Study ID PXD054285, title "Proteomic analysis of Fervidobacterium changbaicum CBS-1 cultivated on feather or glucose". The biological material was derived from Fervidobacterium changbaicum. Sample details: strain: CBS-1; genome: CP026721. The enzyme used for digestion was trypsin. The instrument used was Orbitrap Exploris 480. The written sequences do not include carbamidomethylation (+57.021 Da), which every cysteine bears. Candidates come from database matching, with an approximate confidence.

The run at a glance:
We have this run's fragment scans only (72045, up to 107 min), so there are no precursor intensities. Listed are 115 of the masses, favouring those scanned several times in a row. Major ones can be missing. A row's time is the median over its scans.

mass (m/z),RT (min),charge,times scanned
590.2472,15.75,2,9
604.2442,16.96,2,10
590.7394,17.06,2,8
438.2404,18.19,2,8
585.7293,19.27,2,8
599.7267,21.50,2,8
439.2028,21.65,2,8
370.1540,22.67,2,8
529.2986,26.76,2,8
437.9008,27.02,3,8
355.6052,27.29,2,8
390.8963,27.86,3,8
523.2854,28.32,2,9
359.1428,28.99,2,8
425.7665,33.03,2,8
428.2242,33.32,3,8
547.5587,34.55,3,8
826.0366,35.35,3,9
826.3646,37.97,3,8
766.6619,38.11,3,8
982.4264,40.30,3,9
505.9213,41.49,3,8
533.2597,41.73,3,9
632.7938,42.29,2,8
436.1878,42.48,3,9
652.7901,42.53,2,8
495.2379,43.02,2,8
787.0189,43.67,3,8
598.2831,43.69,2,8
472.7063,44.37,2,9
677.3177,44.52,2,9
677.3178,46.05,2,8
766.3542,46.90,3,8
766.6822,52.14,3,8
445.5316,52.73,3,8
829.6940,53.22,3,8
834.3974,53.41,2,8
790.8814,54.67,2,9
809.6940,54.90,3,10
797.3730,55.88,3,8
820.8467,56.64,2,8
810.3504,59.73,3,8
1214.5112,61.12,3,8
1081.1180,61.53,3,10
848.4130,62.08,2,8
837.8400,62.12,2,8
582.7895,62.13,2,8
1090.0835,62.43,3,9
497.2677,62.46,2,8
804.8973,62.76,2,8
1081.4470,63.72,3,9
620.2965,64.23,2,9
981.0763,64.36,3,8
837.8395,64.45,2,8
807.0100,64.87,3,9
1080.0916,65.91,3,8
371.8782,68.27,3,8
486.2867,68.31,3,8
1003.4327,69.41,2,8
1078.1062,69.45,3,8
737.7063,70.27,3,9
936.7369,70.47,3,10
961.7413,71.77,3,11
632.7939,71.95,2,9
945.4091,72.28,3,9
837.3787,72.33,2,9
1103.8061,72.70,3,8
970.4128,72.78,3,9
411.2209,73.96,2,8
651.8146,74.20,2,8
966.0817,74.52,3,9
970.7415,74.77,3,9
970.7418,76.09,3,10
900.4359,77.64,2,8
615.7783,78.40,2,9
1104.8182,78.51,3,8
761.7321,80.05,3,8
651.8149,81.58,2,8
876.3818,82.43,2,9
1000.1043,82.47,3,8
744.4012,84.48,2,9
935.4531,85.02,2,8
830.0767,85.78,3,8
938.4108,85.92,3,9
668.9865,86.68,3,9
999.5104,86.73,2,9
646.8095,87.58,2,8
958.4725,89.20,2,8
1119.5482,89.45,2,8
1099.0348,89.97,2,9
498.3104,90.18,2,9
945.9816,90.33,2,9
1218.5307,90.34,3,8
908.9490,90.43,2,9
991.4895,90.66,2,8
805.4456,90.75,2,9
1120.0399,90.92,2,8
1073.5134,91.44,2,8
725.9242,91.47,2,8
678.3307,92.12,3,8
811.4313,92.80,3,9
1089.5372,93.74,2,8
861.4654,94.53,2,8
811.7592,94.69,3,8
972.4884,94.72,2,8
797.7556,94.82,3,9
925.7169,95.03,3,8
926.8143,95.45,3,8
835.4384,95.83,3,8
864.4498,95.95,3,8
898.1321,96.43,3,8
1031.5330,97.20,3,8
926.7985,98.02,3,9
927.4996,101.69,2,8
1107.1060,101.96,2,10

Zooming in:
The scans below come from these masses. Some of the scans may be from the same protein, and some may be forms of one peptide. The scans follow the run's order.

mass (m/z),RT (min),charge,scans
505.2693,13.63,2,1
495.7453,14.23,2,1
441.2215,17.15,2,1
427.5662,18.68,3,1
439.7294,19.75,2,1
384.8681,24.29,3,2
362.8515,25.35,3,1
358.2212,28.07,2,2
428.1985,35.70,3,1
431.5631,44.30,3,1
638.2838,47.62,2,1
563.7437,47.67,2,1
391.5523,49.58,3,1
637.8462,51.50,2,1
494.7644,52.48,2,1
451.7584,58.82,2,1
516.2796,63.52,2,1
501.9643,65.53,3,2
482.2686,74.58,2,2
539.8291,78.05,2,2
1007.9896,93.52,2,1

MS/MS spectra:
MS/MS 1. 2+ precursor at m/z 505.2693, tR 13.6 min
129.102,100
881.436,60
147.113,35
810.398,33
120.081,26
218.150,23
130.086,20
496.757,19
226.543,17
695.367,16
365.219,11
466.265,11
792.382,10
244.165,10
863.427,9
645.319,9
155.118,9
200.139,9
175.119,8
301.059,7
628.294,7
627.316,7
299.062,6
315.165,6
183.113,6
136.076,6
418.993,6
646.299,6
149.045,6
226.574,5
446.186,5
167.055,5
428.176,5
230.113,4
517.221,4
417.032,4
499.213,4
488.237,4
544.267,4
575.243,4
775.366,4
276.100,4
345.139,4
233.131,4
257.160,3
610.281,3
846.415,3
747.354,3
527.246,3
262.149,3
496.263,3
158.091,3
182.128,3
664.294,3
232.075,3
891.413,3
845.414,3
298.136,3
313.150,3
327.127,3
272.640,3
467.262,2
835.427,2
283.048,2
Candidates:
  KADTQTFAK (prob. 99%)
Peak identities:
ion	m/z
y1-H2O	129.102
y8	881.436
y1	147.113
y7	810.398
immonium F	120.081
y2	218.150
y1-NH3	130.086
precursor-NH3++	496.757
y6	695.367
y3	365.219
y4	466.265
b7	792.382
b8	863.427
b6	645.319
b2	200.139
b6-NH3	628.294
b6-H2O	627.316
b3	315.165
b2-NH3	183.113
internal DTQT	446.186
internal TQ	230.113
b5	544.267
b7-NH3	775.366
internal DTQ	345.139
b5-NH3	527.246
precursor-H2O++	496.263
b2-H2O	182.128
b8-H2O	845.414
b3-NH3	298.136
internal DTQ-H2O	327.127
b5++	272.640
a8	835.427

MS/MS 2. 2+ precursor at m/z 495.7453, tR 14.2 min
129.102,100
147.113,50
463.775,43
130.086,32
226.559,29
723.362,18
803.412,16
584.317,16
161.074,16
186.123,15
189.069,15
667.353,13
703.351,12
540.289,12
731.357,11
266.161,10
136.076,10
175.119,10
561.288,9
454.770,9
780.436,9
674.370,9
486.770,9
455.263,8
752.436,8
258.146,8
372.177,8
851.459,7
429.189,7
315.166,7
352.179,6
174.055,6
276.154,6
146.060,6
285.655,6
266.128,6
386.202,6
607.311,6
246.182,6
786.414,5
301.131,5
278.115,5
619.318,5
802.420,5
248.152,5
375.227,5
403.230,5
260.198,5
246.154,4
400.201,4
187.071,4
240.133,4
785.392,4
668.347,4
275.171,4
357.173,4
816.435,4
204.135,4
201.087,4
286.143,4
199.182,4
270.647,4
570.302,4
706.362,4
Candidates:
  GMVYHQAGK (prob. 99%)
Peak identities:
ion	m/z
y1-H2O	129.102
y1	147.113
y1-NH3	130.086
a2	161.074
y2-H2O	186.123
b2	189.069
y6	703.351
y5	540.289
immonium Y	136.076
y3-NH3	258.146
internal YHQ	429.189
y6++	352.179
y4-NH3	386.202
y7	802.420
y4	403.230
internal VYH	400.201
y7-NH3	785.392
y3	275.171
y2	204.135
y5++	270.647

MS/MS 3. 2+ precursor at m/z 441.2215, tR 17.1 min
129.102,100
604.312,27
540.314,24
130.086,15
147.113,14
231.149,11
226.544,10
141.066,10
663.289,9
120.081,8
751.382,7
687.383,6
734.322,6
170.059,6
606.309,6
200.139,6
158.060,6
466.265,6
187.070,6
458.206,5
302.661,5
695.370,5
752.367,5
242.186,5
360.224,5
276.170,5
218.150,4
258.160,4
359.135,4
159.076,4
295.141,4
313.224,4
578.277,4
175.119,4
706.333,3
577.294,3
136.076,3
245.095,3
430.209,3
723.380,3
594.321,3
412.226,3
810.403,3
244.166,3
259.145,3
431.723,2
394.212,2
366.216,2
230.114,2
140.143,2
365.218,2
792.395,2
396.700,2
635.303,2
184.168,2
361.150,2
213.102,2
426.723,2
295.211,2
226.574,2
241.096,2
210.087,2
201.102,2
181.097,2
Relative to scan 1, the neutral mass is about 128.10 Da lighter. Shared peaks include that scan's y1, y2, y3, y4, y6 and y7. Moved by the same mass: scan 1's b3 to 187.070 (b2 here).
Candidates:
  ADTQTFAK (prob. 99%)
Peak identities:
ion	m/z
y1-H2O	129.102
y1-NH3	130.086
y1	147.113
immonium F	120.081
y2-H2O	200.139
y4	466.265
b2	187.070
y6	695.370
y2	218.150
a2	159.076
y5-NH3	577.294
y5	594.321
y7	810.403
y3	365.218
y7-H2O	792.395
y7-H2O++	396.700

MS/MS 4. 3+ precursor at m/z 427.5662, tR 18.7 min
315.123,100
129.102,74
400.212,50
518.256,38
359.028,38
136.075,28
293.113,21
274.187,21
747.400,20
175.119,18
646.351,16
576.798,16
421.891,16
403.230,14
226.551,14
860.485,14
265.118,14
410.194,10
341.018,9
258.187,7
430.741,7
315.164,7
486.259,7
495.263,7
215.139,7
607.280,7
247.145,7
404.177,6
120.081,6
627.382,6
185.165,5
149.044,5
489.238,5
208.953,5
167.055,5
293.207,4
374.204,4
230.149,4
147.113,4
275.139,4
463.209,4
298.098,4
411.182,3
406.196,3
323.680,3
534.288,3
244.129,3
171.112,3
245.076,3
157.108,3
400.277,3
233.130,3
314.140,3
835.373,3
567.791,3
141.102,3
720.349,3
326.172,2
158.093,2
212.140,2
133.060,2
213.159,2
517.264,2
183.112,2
Candidates:
  KYELTKDEVR (prob. 99%)
Peak identities:
ion	m/z
y4	518.256
immonium Y	136.075
y2	274.187
y6	747.400
y1	175.119
y5	646.351
y9++	576.798
precursor-NH3+++	421.891
y3	403.230
y7	860.485
y7++	430.741
y5-NH3++	315.164
y8-H2O++	486.259
y8++	495.263
b3-NH3	404.177
y6++	374.204
b2-NH3	275.139
internal YEL	406.196
y5++	323.680
b4	534.288
y1-H2O	157.108
y9-H2O++	567.791
y1-NH3	158.093
b4-NH3	517.264

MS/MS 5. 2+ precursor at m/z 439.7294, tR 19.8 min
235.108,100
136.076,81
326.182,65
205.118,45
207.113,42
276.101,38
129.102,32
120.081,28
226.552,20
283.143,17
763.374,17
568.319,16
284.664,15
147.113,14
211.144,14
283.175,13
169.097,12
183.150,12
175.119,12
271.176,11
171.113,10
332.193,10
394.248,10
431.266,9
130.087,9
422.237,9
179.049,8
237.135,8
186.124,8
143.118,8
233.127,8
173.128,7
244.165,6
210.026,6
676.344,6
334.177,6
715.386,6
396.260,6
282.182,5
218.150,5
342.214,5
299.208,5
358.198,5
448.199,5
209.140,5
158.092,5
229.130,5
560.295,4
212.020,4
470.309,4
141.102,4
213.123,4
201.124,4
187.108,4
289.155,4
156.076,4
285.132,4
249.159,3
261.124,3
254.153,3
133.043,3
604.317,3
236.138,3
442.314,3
Candidates:
  YFHVNAK (prob. 99%)
Peak identities:
ion	m/z
immonium Y	136.076
y1-H2O	129.102
immonium F	120.081
a2	283.143
y5	568.319
y5++	284.664
y1	147.113
y3	332.193
y4	431.266
y1-NH3	130.087
y6	715.386
y2	218.150
y6++	358.198
b3	448.199
y2-NH3	201.124

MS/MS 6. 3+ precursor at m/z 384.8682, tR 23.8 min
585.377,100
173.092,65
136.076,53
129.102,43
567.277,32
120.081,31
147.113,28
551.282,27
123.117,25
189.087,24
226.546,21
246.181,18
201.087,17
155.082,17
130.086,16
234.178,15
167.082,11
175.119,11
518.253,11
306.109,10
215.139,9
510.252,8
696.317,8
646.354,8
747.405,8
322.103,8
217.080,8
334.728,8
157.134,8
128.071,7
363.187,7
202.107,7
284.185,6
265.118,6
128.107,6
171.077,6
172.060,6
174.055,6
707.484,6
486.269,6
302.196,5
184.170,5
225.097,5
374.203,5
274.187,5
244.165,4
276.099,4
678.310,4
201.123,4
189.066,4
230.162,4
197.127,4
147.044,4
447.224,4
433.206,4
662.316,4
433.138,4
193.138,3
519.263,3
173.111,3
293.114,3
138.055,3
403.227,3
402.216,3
Compared with scan 4, the neutral mass is about 128.09 Da lighter. Recurring here: that scan's y1, y2, y3, y4, y5, y6 and y6++.
Candidates:
  YELTKDEVR (prob. 90%)
Peak identities:
ion	m/z
immonium Y	136.076
y1	175.119
y4	518.253
y5	646.354
y6	747.405
a2	265.118
y8-H2O++	486.269
y6++	374.203
y2	274.187
b2	293.114
y3	403.227

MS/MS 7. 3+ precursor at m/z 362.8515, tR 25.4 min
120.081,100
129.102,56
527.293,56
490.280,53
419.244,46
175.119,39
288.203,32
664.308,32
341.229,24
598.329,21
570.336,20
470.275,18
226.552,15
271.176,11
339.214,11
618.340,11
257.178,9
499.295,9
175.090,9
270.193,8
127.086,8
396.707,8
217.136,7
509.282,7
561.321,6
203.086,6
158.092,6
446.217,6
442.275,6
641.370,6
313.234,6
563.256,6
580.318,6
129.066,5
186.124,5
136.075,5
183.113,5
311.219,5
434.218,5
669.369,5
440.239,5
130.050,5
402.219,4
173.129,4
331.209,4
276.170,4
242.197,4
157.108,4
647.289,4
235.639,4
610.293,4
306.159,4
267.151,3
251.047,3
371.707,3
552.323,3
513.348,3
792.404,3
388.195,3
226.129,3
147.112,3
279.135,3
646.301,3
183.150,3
Candidates:
  FFKTEQMR (prob. 99%)
Peak identities:
ion	m/z
immonium F	120.081
y1	175.119
y5	664.308
y6++	396.707
y1-NH3	158.092
y4	563.256
y3	434.218
y1-H2O	157.108
y2	306.159
a2	267.151
y6	792.404
y6-NH3++	388.195
y5-H2O	646.301

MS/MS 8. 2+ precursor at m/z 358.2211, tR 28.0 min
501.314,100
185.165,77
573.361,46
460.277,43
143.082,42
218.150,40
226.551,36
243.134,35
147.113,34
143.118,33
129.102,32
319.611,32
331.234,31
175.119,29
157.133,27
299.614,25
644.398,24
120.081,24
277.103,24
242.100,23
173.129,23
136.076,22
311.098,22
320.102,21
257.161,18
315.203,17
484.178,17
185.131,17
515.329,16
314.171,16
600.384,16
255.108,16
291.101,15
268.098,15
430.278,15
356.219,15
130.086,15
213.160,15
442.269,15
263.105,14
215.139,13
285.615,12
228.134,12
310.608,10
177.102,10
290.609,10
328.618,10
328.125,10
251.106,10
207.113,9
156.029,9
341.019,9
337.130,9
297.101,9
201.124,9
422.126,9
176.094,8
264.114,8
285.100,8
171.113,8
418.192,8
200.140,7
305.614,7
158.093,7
Candidates:
  AAIELAK (prob. 90%)
  AALEIAK (prob. 10%)
The sequence fits with Ile and with Leu.
Peak identities (first sequence):
ion	m/z
y5	573.361
y4	460.277
b2	143.082
y2	218.150
y1	147.113
y1-H2O	129.102
y3	331.234
y6	644.398
internal AIE	314.171
internal IEL	356.219
y1-NH3	130.086
y4-H2O	442.269
y2-NH3	201.124
y2-H2O	200.140

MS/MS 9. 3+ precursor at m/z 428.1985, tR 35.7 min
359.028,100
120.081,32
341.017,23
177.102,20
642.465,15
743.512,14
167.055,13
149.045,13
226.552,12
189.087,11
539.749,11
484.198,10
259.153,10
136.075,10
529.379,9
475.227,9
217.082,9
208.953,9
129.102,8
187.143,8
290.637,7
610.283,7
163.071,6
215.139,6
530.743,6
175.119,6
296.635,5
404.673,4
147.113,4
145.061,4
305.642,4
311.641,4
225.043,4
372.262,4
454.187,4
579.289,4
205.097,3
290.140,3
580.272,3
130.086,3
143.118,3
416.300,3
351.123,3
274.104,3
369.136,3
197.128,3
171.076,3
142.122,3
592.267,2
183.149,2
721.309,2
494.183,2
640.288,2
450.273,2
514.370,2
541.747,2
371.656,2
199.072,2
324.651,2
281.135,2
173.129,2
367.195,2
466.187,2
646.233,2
Candidates:
  GFESETDWRR (prob. 70%)
  something else (prob. 30%)
Peak identities:
ion	m/z
immonium F	120.081
a2	177.102
y8++	539.749
y3++	259.153
y7++	475.227
y8-H2O++	530.743
y1	175.119
b2	205.097

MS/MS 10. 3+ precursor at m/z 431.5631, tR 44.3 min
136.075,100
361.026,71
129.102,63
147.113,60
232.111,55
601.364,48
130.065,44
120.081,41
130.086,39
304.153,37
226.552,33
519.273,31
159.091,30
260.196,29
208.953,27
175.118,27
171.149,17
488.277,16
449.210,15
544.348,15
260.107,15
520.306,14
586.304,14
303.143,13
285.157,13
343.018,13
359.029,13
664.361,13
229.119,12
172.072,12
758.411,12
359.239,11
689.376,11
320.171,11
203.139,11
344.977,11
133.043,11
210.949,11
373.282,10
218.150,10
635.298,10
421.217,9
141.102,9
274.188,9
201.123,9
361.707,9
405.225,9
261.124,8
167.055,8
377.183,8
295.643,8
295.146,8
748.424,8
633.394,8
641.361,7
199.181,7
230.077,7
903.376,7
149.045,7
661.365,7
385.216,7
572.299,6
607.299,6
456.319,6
Candidates:
  YREWNGNLLK (prob. 99%)
Peak identities:
ion	m/z
immonium Y	136.075
y1-H2O	129.102
y1	147.113
y1-NH3	130.086
immonium W	159.091
y2	260.196
b3	449.210
y5	544.348
b2-NH3	303.143
internal GNL	285.157
b2	320.171
y3	373.282
b4	635.298
a3	421.217
y6-NH3	641.361
b7-NH3	903.376
a4	607.299

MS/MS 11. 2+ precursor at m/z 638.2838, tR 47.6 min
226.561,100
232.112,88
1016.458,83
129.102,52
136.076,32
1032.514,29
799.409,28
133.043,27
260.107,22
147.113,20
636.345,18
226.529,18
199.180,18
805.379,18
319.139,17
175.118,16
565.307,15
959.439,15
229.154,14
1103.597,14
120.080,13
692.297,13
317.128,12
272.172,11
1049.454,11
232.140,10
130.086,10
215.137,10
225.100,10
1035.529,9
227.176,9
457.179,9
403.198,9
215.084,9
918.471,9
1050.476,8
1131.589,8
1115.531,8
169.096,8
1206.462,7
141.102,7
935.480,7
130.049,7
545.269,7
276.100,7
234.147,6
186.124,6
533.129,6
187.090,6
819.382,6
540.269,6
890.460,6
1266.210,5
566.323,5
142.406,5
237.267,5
Candidates:
  CVGCYAGLYGR (prob. 99%)
Peak identities:
ion	m/z
a2	232.112
y9	1016.458
immonium Y	136.076
y7	799.409
a1	133.043
b2	260.107
y6	636.345
y1	175.118
y5	565.307
y8	959.439
b3	317.128
y2	232.140
y10	1115.531

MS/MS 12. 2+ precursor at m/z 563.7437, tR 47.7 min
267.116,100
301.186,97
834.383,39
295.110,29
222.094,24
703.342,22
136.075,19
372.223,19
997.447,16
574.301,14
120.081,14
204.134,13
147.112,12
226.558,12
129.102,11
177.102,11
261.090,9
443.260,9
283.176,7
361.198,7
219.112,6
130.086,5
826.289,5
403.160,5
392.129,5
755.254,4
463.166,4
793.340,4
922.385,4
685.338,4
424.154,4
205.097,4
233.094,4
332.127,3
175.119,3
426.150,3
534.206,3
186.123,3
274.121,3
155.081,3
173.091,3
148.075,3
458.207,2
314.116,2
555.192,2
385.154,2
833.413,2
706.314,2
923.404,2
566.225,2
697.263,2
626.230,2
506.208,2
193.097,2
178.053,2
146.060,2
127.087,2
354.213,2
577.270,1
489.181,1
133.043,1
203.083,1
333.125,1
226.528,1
Candidates:
  GFESETDWR (prob. 85%)
  something else (prob. 15%)
Peak identities:
ion	m/z
immonium F	120.081
a2	177.102
y2	361.198
b4-H2O	403.160
y6	793.340
y7	922.385
b2	205.097
y1	175.119
y3-H2O	458.207
y5	706.314
y4	577.270

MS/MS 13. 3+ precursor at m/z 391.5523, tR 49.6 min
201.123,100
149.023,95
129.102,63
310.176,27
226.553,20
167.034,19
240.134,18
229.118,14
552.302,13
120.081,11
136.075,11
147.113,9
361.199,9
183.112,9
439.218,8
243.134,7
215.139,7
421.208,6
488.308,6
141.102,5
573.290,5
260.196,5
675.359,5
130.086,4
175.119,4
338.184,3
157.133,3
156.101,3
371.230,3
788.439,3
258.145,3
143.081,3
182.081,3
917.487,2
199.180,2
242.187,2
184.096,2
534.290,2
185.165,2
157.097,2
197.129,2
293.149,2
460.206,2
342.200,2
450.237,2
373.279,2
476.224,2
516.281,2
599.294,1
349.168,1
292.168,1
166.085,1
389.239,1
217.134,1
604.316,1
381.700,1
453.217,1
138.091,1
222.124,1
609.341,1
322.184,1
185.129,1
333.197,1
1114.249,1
Compared with scan 8, the neutral mass is about 457.21 Da heavier. Shared peaks include scan 8's b2. Shifted by that mass: that scan's y1 to 604.316 (y4 here), y2 to 675.359 (y5 here), y3 to 788.439 (y6 here), y4 to 917.487 (y7 here).
Candidates:
  AAIELAKDWR (prob. 90%)
Peak identities:
ion	m/z
y2	361.199
y5	675.359
y1	175.119
y5++	338.184
y6	788.439
b2	143.081
y7	917.487
y7-H2O++	450.237
y3	476.224
y4	604.316
Another precursor seems to contribute: IKESDIDILK [z=3] - y1 147.113, b2 242.187, y2 260.196, b3 371.230, y3 373.279, y4 488.308, b5 573.290

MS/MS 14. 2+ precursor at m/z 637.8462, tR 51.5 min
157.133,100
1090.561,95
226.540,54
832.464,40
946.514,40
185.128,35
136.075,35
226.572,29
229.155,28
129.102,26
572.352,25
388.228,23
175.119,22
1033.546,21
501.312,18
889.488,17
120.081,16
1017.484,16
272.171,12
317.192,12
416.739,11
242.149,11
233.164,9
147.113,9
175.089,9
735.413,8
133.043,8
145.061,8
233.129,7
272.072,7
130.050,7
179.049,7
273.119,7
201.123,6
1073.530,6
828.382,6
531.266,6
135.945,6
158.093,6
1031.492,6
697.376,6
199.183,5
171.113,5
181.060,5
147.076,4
Candidates:
  AIGSGGPYALAAAR (prob. 99%)
Peak identities:
ion	m/z
a2	157.133
y12	1090.561
y8	832.464
y10	946.514
b2	185.128
immonium Y	136.075
y6	572.352
y4	388.228
y1	175.119
y11	1033.546
y5	501.312
y9	889.488
y3	317.192
y8++	416.739
b3	242.149
y7	735.413
internal GS	145.061
y12-NH3	1073.530
y1-NH3	158.093
internal IG	171.113

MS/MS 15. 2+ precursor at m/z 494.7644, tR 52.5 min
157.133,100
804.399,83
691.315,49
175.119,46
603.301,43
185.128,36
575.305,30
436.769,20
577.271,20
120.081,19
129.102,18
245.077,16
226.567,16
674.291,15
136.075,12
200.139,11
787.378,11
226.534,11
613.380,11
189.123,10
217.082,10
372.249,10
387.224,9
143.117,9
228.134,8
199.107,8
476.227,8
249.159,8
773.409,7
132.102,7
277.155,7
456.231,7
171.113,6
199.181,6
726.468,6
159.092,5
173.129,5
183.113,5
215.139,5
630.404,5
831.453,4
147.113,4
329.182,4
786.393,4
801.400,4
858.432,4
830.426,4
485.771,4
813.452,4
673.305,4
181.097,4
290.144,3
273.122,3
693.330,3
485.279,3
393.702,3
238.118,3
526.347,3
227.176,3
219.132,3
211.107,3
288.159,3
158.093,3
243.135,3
Candidates:
  AILNTWDR (prob. 99%)
Peak identities:
ion	m/z
a2	157.133
y6	804.399
y5	691.315
y1	175.119
b2	185.128
y4	577.271
y5-NH3	674.291
internal LN-CO	200.139
y6-NH3	787.378
internal LN	228.134
y3	476.227
internal IL-CO	199.181
immonium W	159.092
internal LNT	329.182
y6-H2O	786.393
y5-H2O	673.305
y2	290.144
y2-NH3	273.122
y6-H2O++	393.702
internal IL	227.176
y1-NH3	158.093

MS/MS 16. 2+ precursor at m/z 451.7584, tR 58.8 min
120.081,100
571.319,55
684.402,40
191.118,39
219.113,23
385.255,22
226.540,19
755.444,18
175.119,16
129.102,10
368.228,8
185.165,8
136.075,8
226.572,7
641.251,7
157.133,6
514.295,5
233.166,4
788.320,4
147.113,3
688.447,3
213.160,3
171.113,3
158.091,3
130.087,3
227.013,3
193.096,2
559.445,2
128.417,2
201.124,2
Candidates:
  FAIGEPLR (prob. 99%)
Peak identities:
ion	m/z
immonium F	120.081
y5	571.319
y6	684.402
a2	191.118
b2	219.113
y3	385.255
y7	755.444
y1	175.119
y3-NH3	368.228
y4	514.295
internal IG	171.113
y1-NH3	158.091

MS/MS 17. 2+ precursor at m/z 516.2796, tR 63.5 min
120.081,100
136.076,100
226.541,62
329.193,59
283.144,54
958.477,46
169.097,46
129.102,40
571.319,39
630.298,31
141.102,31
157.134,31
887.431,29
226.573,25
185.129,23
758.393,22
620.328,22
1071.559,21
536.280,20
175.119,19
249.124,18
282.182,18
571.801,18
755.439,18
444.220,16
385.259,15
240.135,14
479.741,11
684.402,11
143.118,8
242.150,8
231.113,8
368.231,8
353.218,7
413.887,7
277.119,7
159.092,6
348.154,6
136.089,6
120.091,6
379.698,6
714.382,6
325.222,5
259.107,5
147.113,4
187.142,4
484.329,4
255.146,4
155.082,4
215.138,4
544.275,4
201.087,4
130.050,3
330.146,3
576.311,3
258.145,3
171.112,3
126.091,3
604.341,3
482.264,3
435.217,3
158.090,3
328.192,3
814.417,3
Compared with scan 16, the neutral mass is about 129.04 Da heavier. The peaks in common include scan 16's y1, y3, y5, y6 and y7. Moved by the same mass: that scan's b2 to 348.154 (b3 here).
Candidates:
  EFAIGEPLR (prob. 80%)
  something else (prob. 20%)
Peak identities:
ion	m/z
immonium F	120.081
y5	571.319
y1	175.119
a2	249.124
y7	755.439
y3	385.259
y6	684.402
internal AIG	242.150
y3-NH3	368.231
b2	277.119
b3	348.154
b2-H2O	259.107
b3-H2O	330.146
y1-NH3	158.090

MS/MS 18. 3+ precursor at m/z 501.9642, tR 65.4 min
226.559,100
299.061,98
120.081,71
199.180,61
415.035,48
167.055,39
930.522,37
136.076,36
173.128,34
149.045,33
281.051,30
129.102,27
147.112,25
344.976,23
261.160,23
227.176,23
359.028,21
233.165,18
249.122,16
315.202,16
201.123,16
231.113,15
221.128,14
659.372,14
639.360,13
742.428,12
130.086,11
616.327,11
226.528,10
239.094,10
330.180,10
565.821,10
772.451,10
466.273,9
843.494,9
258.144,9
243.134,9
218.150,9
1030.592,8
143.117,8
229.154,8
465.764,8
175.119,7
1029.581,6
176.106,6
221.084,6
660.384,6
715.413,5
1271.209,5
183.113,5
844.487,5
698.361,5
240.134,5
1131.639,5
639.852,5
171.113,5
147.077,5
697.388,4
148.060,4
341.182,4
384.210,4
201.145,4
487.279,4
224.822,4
Candidates:
  LLFTVSALSKEPAK (prob. 99%)
Peak identities:
ion	m/z
immonium F	120.081
a2	199.180
y9	930.522
y1-H2O	129.102
y1	147.112
b2	227.176
y3	315.202
y2-NH3	201.123
y6	659.372
y12++	639.360
y1-NH3	130.086
y11++	565.821
y7	772.451
y8	843.494
internal VSA	258.144
y2	218.150
y10 isotope	1030.592
y9++	465.764
y10	1029.581
internal VSA-H2O	240.134

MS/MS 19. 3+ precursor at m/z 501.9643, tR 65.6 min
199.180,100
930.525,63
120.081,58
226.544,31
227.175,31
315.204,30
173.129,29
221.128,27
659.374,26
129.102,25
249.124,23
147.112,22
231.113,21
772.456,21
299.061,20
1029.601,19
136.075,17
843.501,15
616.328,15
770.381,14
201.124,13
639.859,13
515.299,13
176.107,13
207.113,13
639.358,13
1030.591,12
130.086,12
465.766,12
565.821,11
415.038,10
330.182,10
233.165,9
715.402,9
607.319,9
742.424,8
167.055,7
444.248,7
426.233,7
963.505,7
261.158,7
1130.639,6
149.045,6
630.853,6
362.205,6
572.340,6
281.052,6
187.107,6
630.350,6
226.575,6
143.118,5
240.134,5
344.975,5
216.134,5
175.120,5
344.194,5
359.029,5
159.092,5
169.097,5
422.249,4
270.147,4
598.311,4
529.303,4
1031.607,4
Same precursor as scan 18 and at about the same time. Shared peaks include scan 18's y6, y7, y8, y9, y9++, y10, y11++ and y12++.
Candidates:
  LLFTVSALSKEPAK (prob. 99%)
Peak identities:
ion	m/z
a2	199.180
y9	930.525
immonium F	120.081
b2	227.175
y3	315.204
internal FT-CO	221.128
y6	659.374
y1-H2O	129.102
internal FT	249.124
y1	147.112
internal FT-H2O	231.113
y7	772.456
y10	1029.601
y8	843.501
y2-NH3	201.124
y12++ isotope	639.859
y10++	515.299
y12++	639.358
y1-NH3	130.086
y9++	465.766
y11++	565.821
internal LF-CO	233.165
y4	444.248
y4-H2O	426.233
internal LF	261.158
y11	1130.639
y12-H2O++ isotope	630.853
internal LFT	362.205
y5	572.340
internal VS	187.107
y12-H2O++	630.350
internal SK	216.134
internal LFT-H2O	344.194
internal PA	169.097
y8++	422.249

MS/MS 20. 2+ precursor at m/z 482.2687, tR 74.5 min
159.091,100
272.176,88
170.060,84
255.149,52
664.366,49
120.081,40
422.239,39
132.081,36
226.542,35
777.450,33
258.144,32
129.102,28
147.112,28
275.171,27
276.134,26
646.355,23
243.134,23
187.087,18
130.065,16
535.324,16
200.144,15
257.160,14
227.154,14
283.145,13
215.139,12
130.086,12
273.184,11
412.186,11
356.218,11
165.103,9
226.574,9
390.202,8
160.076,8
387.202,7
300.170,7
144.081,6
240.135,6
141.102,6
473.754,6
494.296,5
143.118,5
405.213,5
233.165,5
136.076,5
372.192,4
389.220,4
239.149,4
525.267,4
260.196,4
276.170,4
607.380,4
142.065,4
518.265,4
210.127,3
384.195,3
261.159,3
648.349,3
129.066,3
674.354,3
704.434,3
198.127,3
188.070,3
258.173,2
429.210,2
Candidates:
  WIEIFQK (prob. 99%)
Peak identities:
ion	m/z
immonium W	159.091
a2	272.176
y5	664.366
immonium F	120.081
y3	422.239
y6	777.450
y2-NH3	258.144
y1-H2O	129.102
y1	147.112
y2	275.171
internal FQ	276.134
y5-H2O	646.355
internal IE	243.134
y4	535.324
y2-H2O	257.160
internal IE-CO	215.139
y1-NH3	130.086
internal IEI	356.218
internal EIF	390.202
b2	300.170
precursor-NH3++	473.754
y3-NH3	405.213
internal IF-CO	233.165
internal EIF-H2O	372.192
internal IFQ	389.220
internal IF	261.159
b3	429.210

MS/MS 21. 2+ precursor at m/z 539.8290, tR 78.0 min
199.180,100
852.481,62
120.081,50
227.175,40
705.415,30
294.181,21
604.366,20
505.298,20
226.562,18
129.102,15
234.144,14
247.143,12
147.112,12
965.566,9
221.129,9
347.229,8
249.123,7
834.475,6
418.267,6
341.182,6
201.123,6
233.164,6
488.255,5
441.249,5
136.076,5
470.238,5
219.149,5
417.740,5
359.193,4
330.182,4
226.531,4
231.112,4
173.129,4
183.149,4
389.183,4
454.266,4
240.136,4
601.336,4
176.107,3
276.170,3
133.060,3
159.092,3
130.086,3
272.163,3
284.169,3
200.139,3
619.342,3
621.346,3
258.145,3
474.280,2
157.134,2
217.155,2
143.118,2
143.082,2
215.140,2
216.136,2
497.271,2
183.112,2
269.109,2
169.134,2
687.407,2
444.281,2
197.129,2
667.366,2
Relative to scan 18, the neutral mass is about 425.23 Da lighter. Recurring here: scan 18's b2 and y1. Moved by the same mass: that scan's y6 to 234.144 (y2 here), y7 to 347.229 (y3 here), y8 to 418.267 (y4 here), y9 to 505.298 (y5 here), y10 to 604.366 (y6 here).
Candidates:
  LLFTVSALSK (prob. 99%)
Peak identities:
ion	m/z
a2	199.180
y8	852.481
immonium F	120.081
b2	227.175
y7	705.415
y6	604.366
y5	505.298
y1-H2O	129.102
y2	234.144
y1	147.112
y9	965.566
internal FT-CO	221.129
y3	347.229
internal FT	249.123
y8-H2O	834.475
y4	418.267
internal TV	201.123
y8-H2O++	417.740
internal TVSA	359.193
internal FT-H2O	231.112
internal TV-CO	173.129
internal VSA-H2O	240.136
y1-NH3	130.086
internal VSA	258.145
y9-H2O++	474.280
y2-H2O	216.136
internal TV-H2O	183.112
y7-H2O	687.407

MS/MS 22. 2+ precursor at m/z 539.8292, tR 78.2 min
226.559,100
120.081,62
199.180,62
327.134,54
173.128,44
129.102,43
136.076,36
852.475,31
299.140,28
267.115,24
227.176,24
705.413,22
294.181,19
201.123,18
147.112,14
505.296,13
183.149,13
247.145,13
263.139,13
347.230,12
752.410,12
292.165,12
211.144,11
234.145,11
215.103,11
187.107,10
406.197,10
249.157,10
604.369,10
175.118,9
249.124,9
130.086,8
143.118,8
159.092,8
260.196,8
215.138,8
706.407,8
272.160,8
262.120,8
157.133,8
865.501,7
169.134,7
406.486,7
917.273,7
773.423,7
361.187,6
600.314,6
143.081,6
The same precursor as scan 21 and at about the same time. Shared peaks include scan 21's b2, y1, y2, y3, y5, y6, y7 and y8.
Candidates:
  LLFTVSALSK (prob. 99%)
Peak identities:
ion	m/z
immonium F	120.081
a2	199.180
y1-H2O	129.102
y8	852.475
b2	227.176
y7	705.413
y1	147.112
y5	505.296
y3	347.230
y2	234.145
y6	604.369
y1-NH3	130.086
internal SAL	272.160

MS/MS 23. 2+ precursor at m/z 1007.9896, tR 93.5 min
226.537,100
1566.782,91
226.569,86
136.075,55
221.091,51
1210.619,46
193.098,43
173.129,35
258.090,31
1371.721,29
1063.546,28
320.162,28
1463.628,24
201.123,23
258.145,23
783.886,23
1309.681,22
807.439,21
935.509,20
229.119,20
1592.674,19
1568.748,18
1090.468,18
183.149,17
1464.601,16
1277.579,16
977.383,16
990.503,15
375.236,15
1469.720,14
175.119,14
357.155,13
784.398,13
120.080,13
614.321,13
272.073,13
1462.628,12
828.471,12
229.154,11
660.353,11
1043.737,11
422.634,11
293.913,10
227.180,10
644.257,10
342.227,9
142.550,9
Candidates:
  GYVEPCVFQQFAVDSIR (prob. 99%)
Peak identities:
ion	m/z
y13	1566.782
immonium Y	136.075
b2	221.091
y10	1210.619
a2	193.098
internal SI-CO	173.129
internal PC	258.090
y9	1063.546
b3	320.162
internal SI	201.123
y13++	783.886
y11	1309.681
y7	807.439
y8	935.509
internal VE	229.119
y3	375.236
y12	1469.720
y1	175.119
immonium F	120.080

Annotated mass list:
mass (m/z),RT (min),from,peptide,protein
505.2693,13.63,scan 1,KADTQTFAK,Radical SAM protein (A0ABX5QPT7)
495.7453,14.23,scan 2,GMVYHQAGK,Radical SAM protein (A0ABX5QPT7)
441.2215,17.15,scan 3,ADTQTFAK,Radical SAM protein (A0ABX5QPT7)
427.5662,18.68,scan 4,KYELTKDEVR,Radical SAM protein (A0ABX5QPT7)
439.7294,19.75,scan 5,YFHVNAK,Radical SAM protein (A0ABX5QPT7)
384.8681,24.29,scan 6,YELTKDEVR,Radical SAM protein (A0ABX5QPT7)
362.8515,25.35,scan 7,FFKTEQMR,Radical SAM protein (A0ABX5QPT7)
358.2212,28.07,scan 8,AAIELAK,hslV
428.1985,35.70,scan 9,GFESETDWRR (uncertain),"Radical SAM protein (A0ABX5QPT7), if the peptide is right"
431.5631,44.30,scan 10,YREWNGNLLK,hslV
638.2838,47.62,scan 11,CVGCYAGLYGR,Radical SAM protein (A0ABX5QPT7)
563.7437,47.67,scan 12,GFESETDWR,Radical SAM protein (A0ABX5QPT7)
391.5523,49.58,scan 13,AAIELAKDWR,hslV
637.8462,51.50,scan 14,AIGSGGPYALAAAR,hslV
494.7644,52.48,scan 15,AILNTWDR,Radical SAM protein (A0ABX5QPT7)
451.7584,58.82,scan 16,FAIGEPLR,Radical SAM protein (A0ABX5QPT7)
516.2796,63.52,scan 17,EFAIGEPLR (uncertain),"Radical SAM protein (A0ABX5QPT7), if the peptide is right"
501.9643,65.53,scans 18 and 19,LLFTVSALSKEPAK,Radical SAM protein (A0ABX5QPT7)
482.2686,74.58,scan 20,WIEIFQK,Radical SAM protein (A0ABX5QPT7)
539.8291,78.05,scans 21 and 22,LLFTVSALSK,Radical SAM protein (A0ABX5QPT7)
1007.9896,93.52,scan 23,GYVEPCVFQQFAVDSIR,Radical SAM protein (A0ABX5QPT7)

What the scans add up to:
- Scans 1, 2, 3, 4, 5, 6, 7, 11, 12, 15, 16, 18, 19, 20, 21, 22 and 23: 15 peptides of Radical SAM protein (CBS1_00705, A0ABX5QPT7). These scans cover residues 8-16, 24-46, 66-72, 90-97, 124-144, 214-222, 230-237, 303-310 and 338-361 of its 482 residues. Scans 9 and 17 may belong here too.
- Scans 8, 10, 13 and 14: 4 peptides of ATP-dependent protease subunit HslV (hslV, A0ABX5QQL1). These scans cover residues 78-97 and 135-148 of its 186 residues.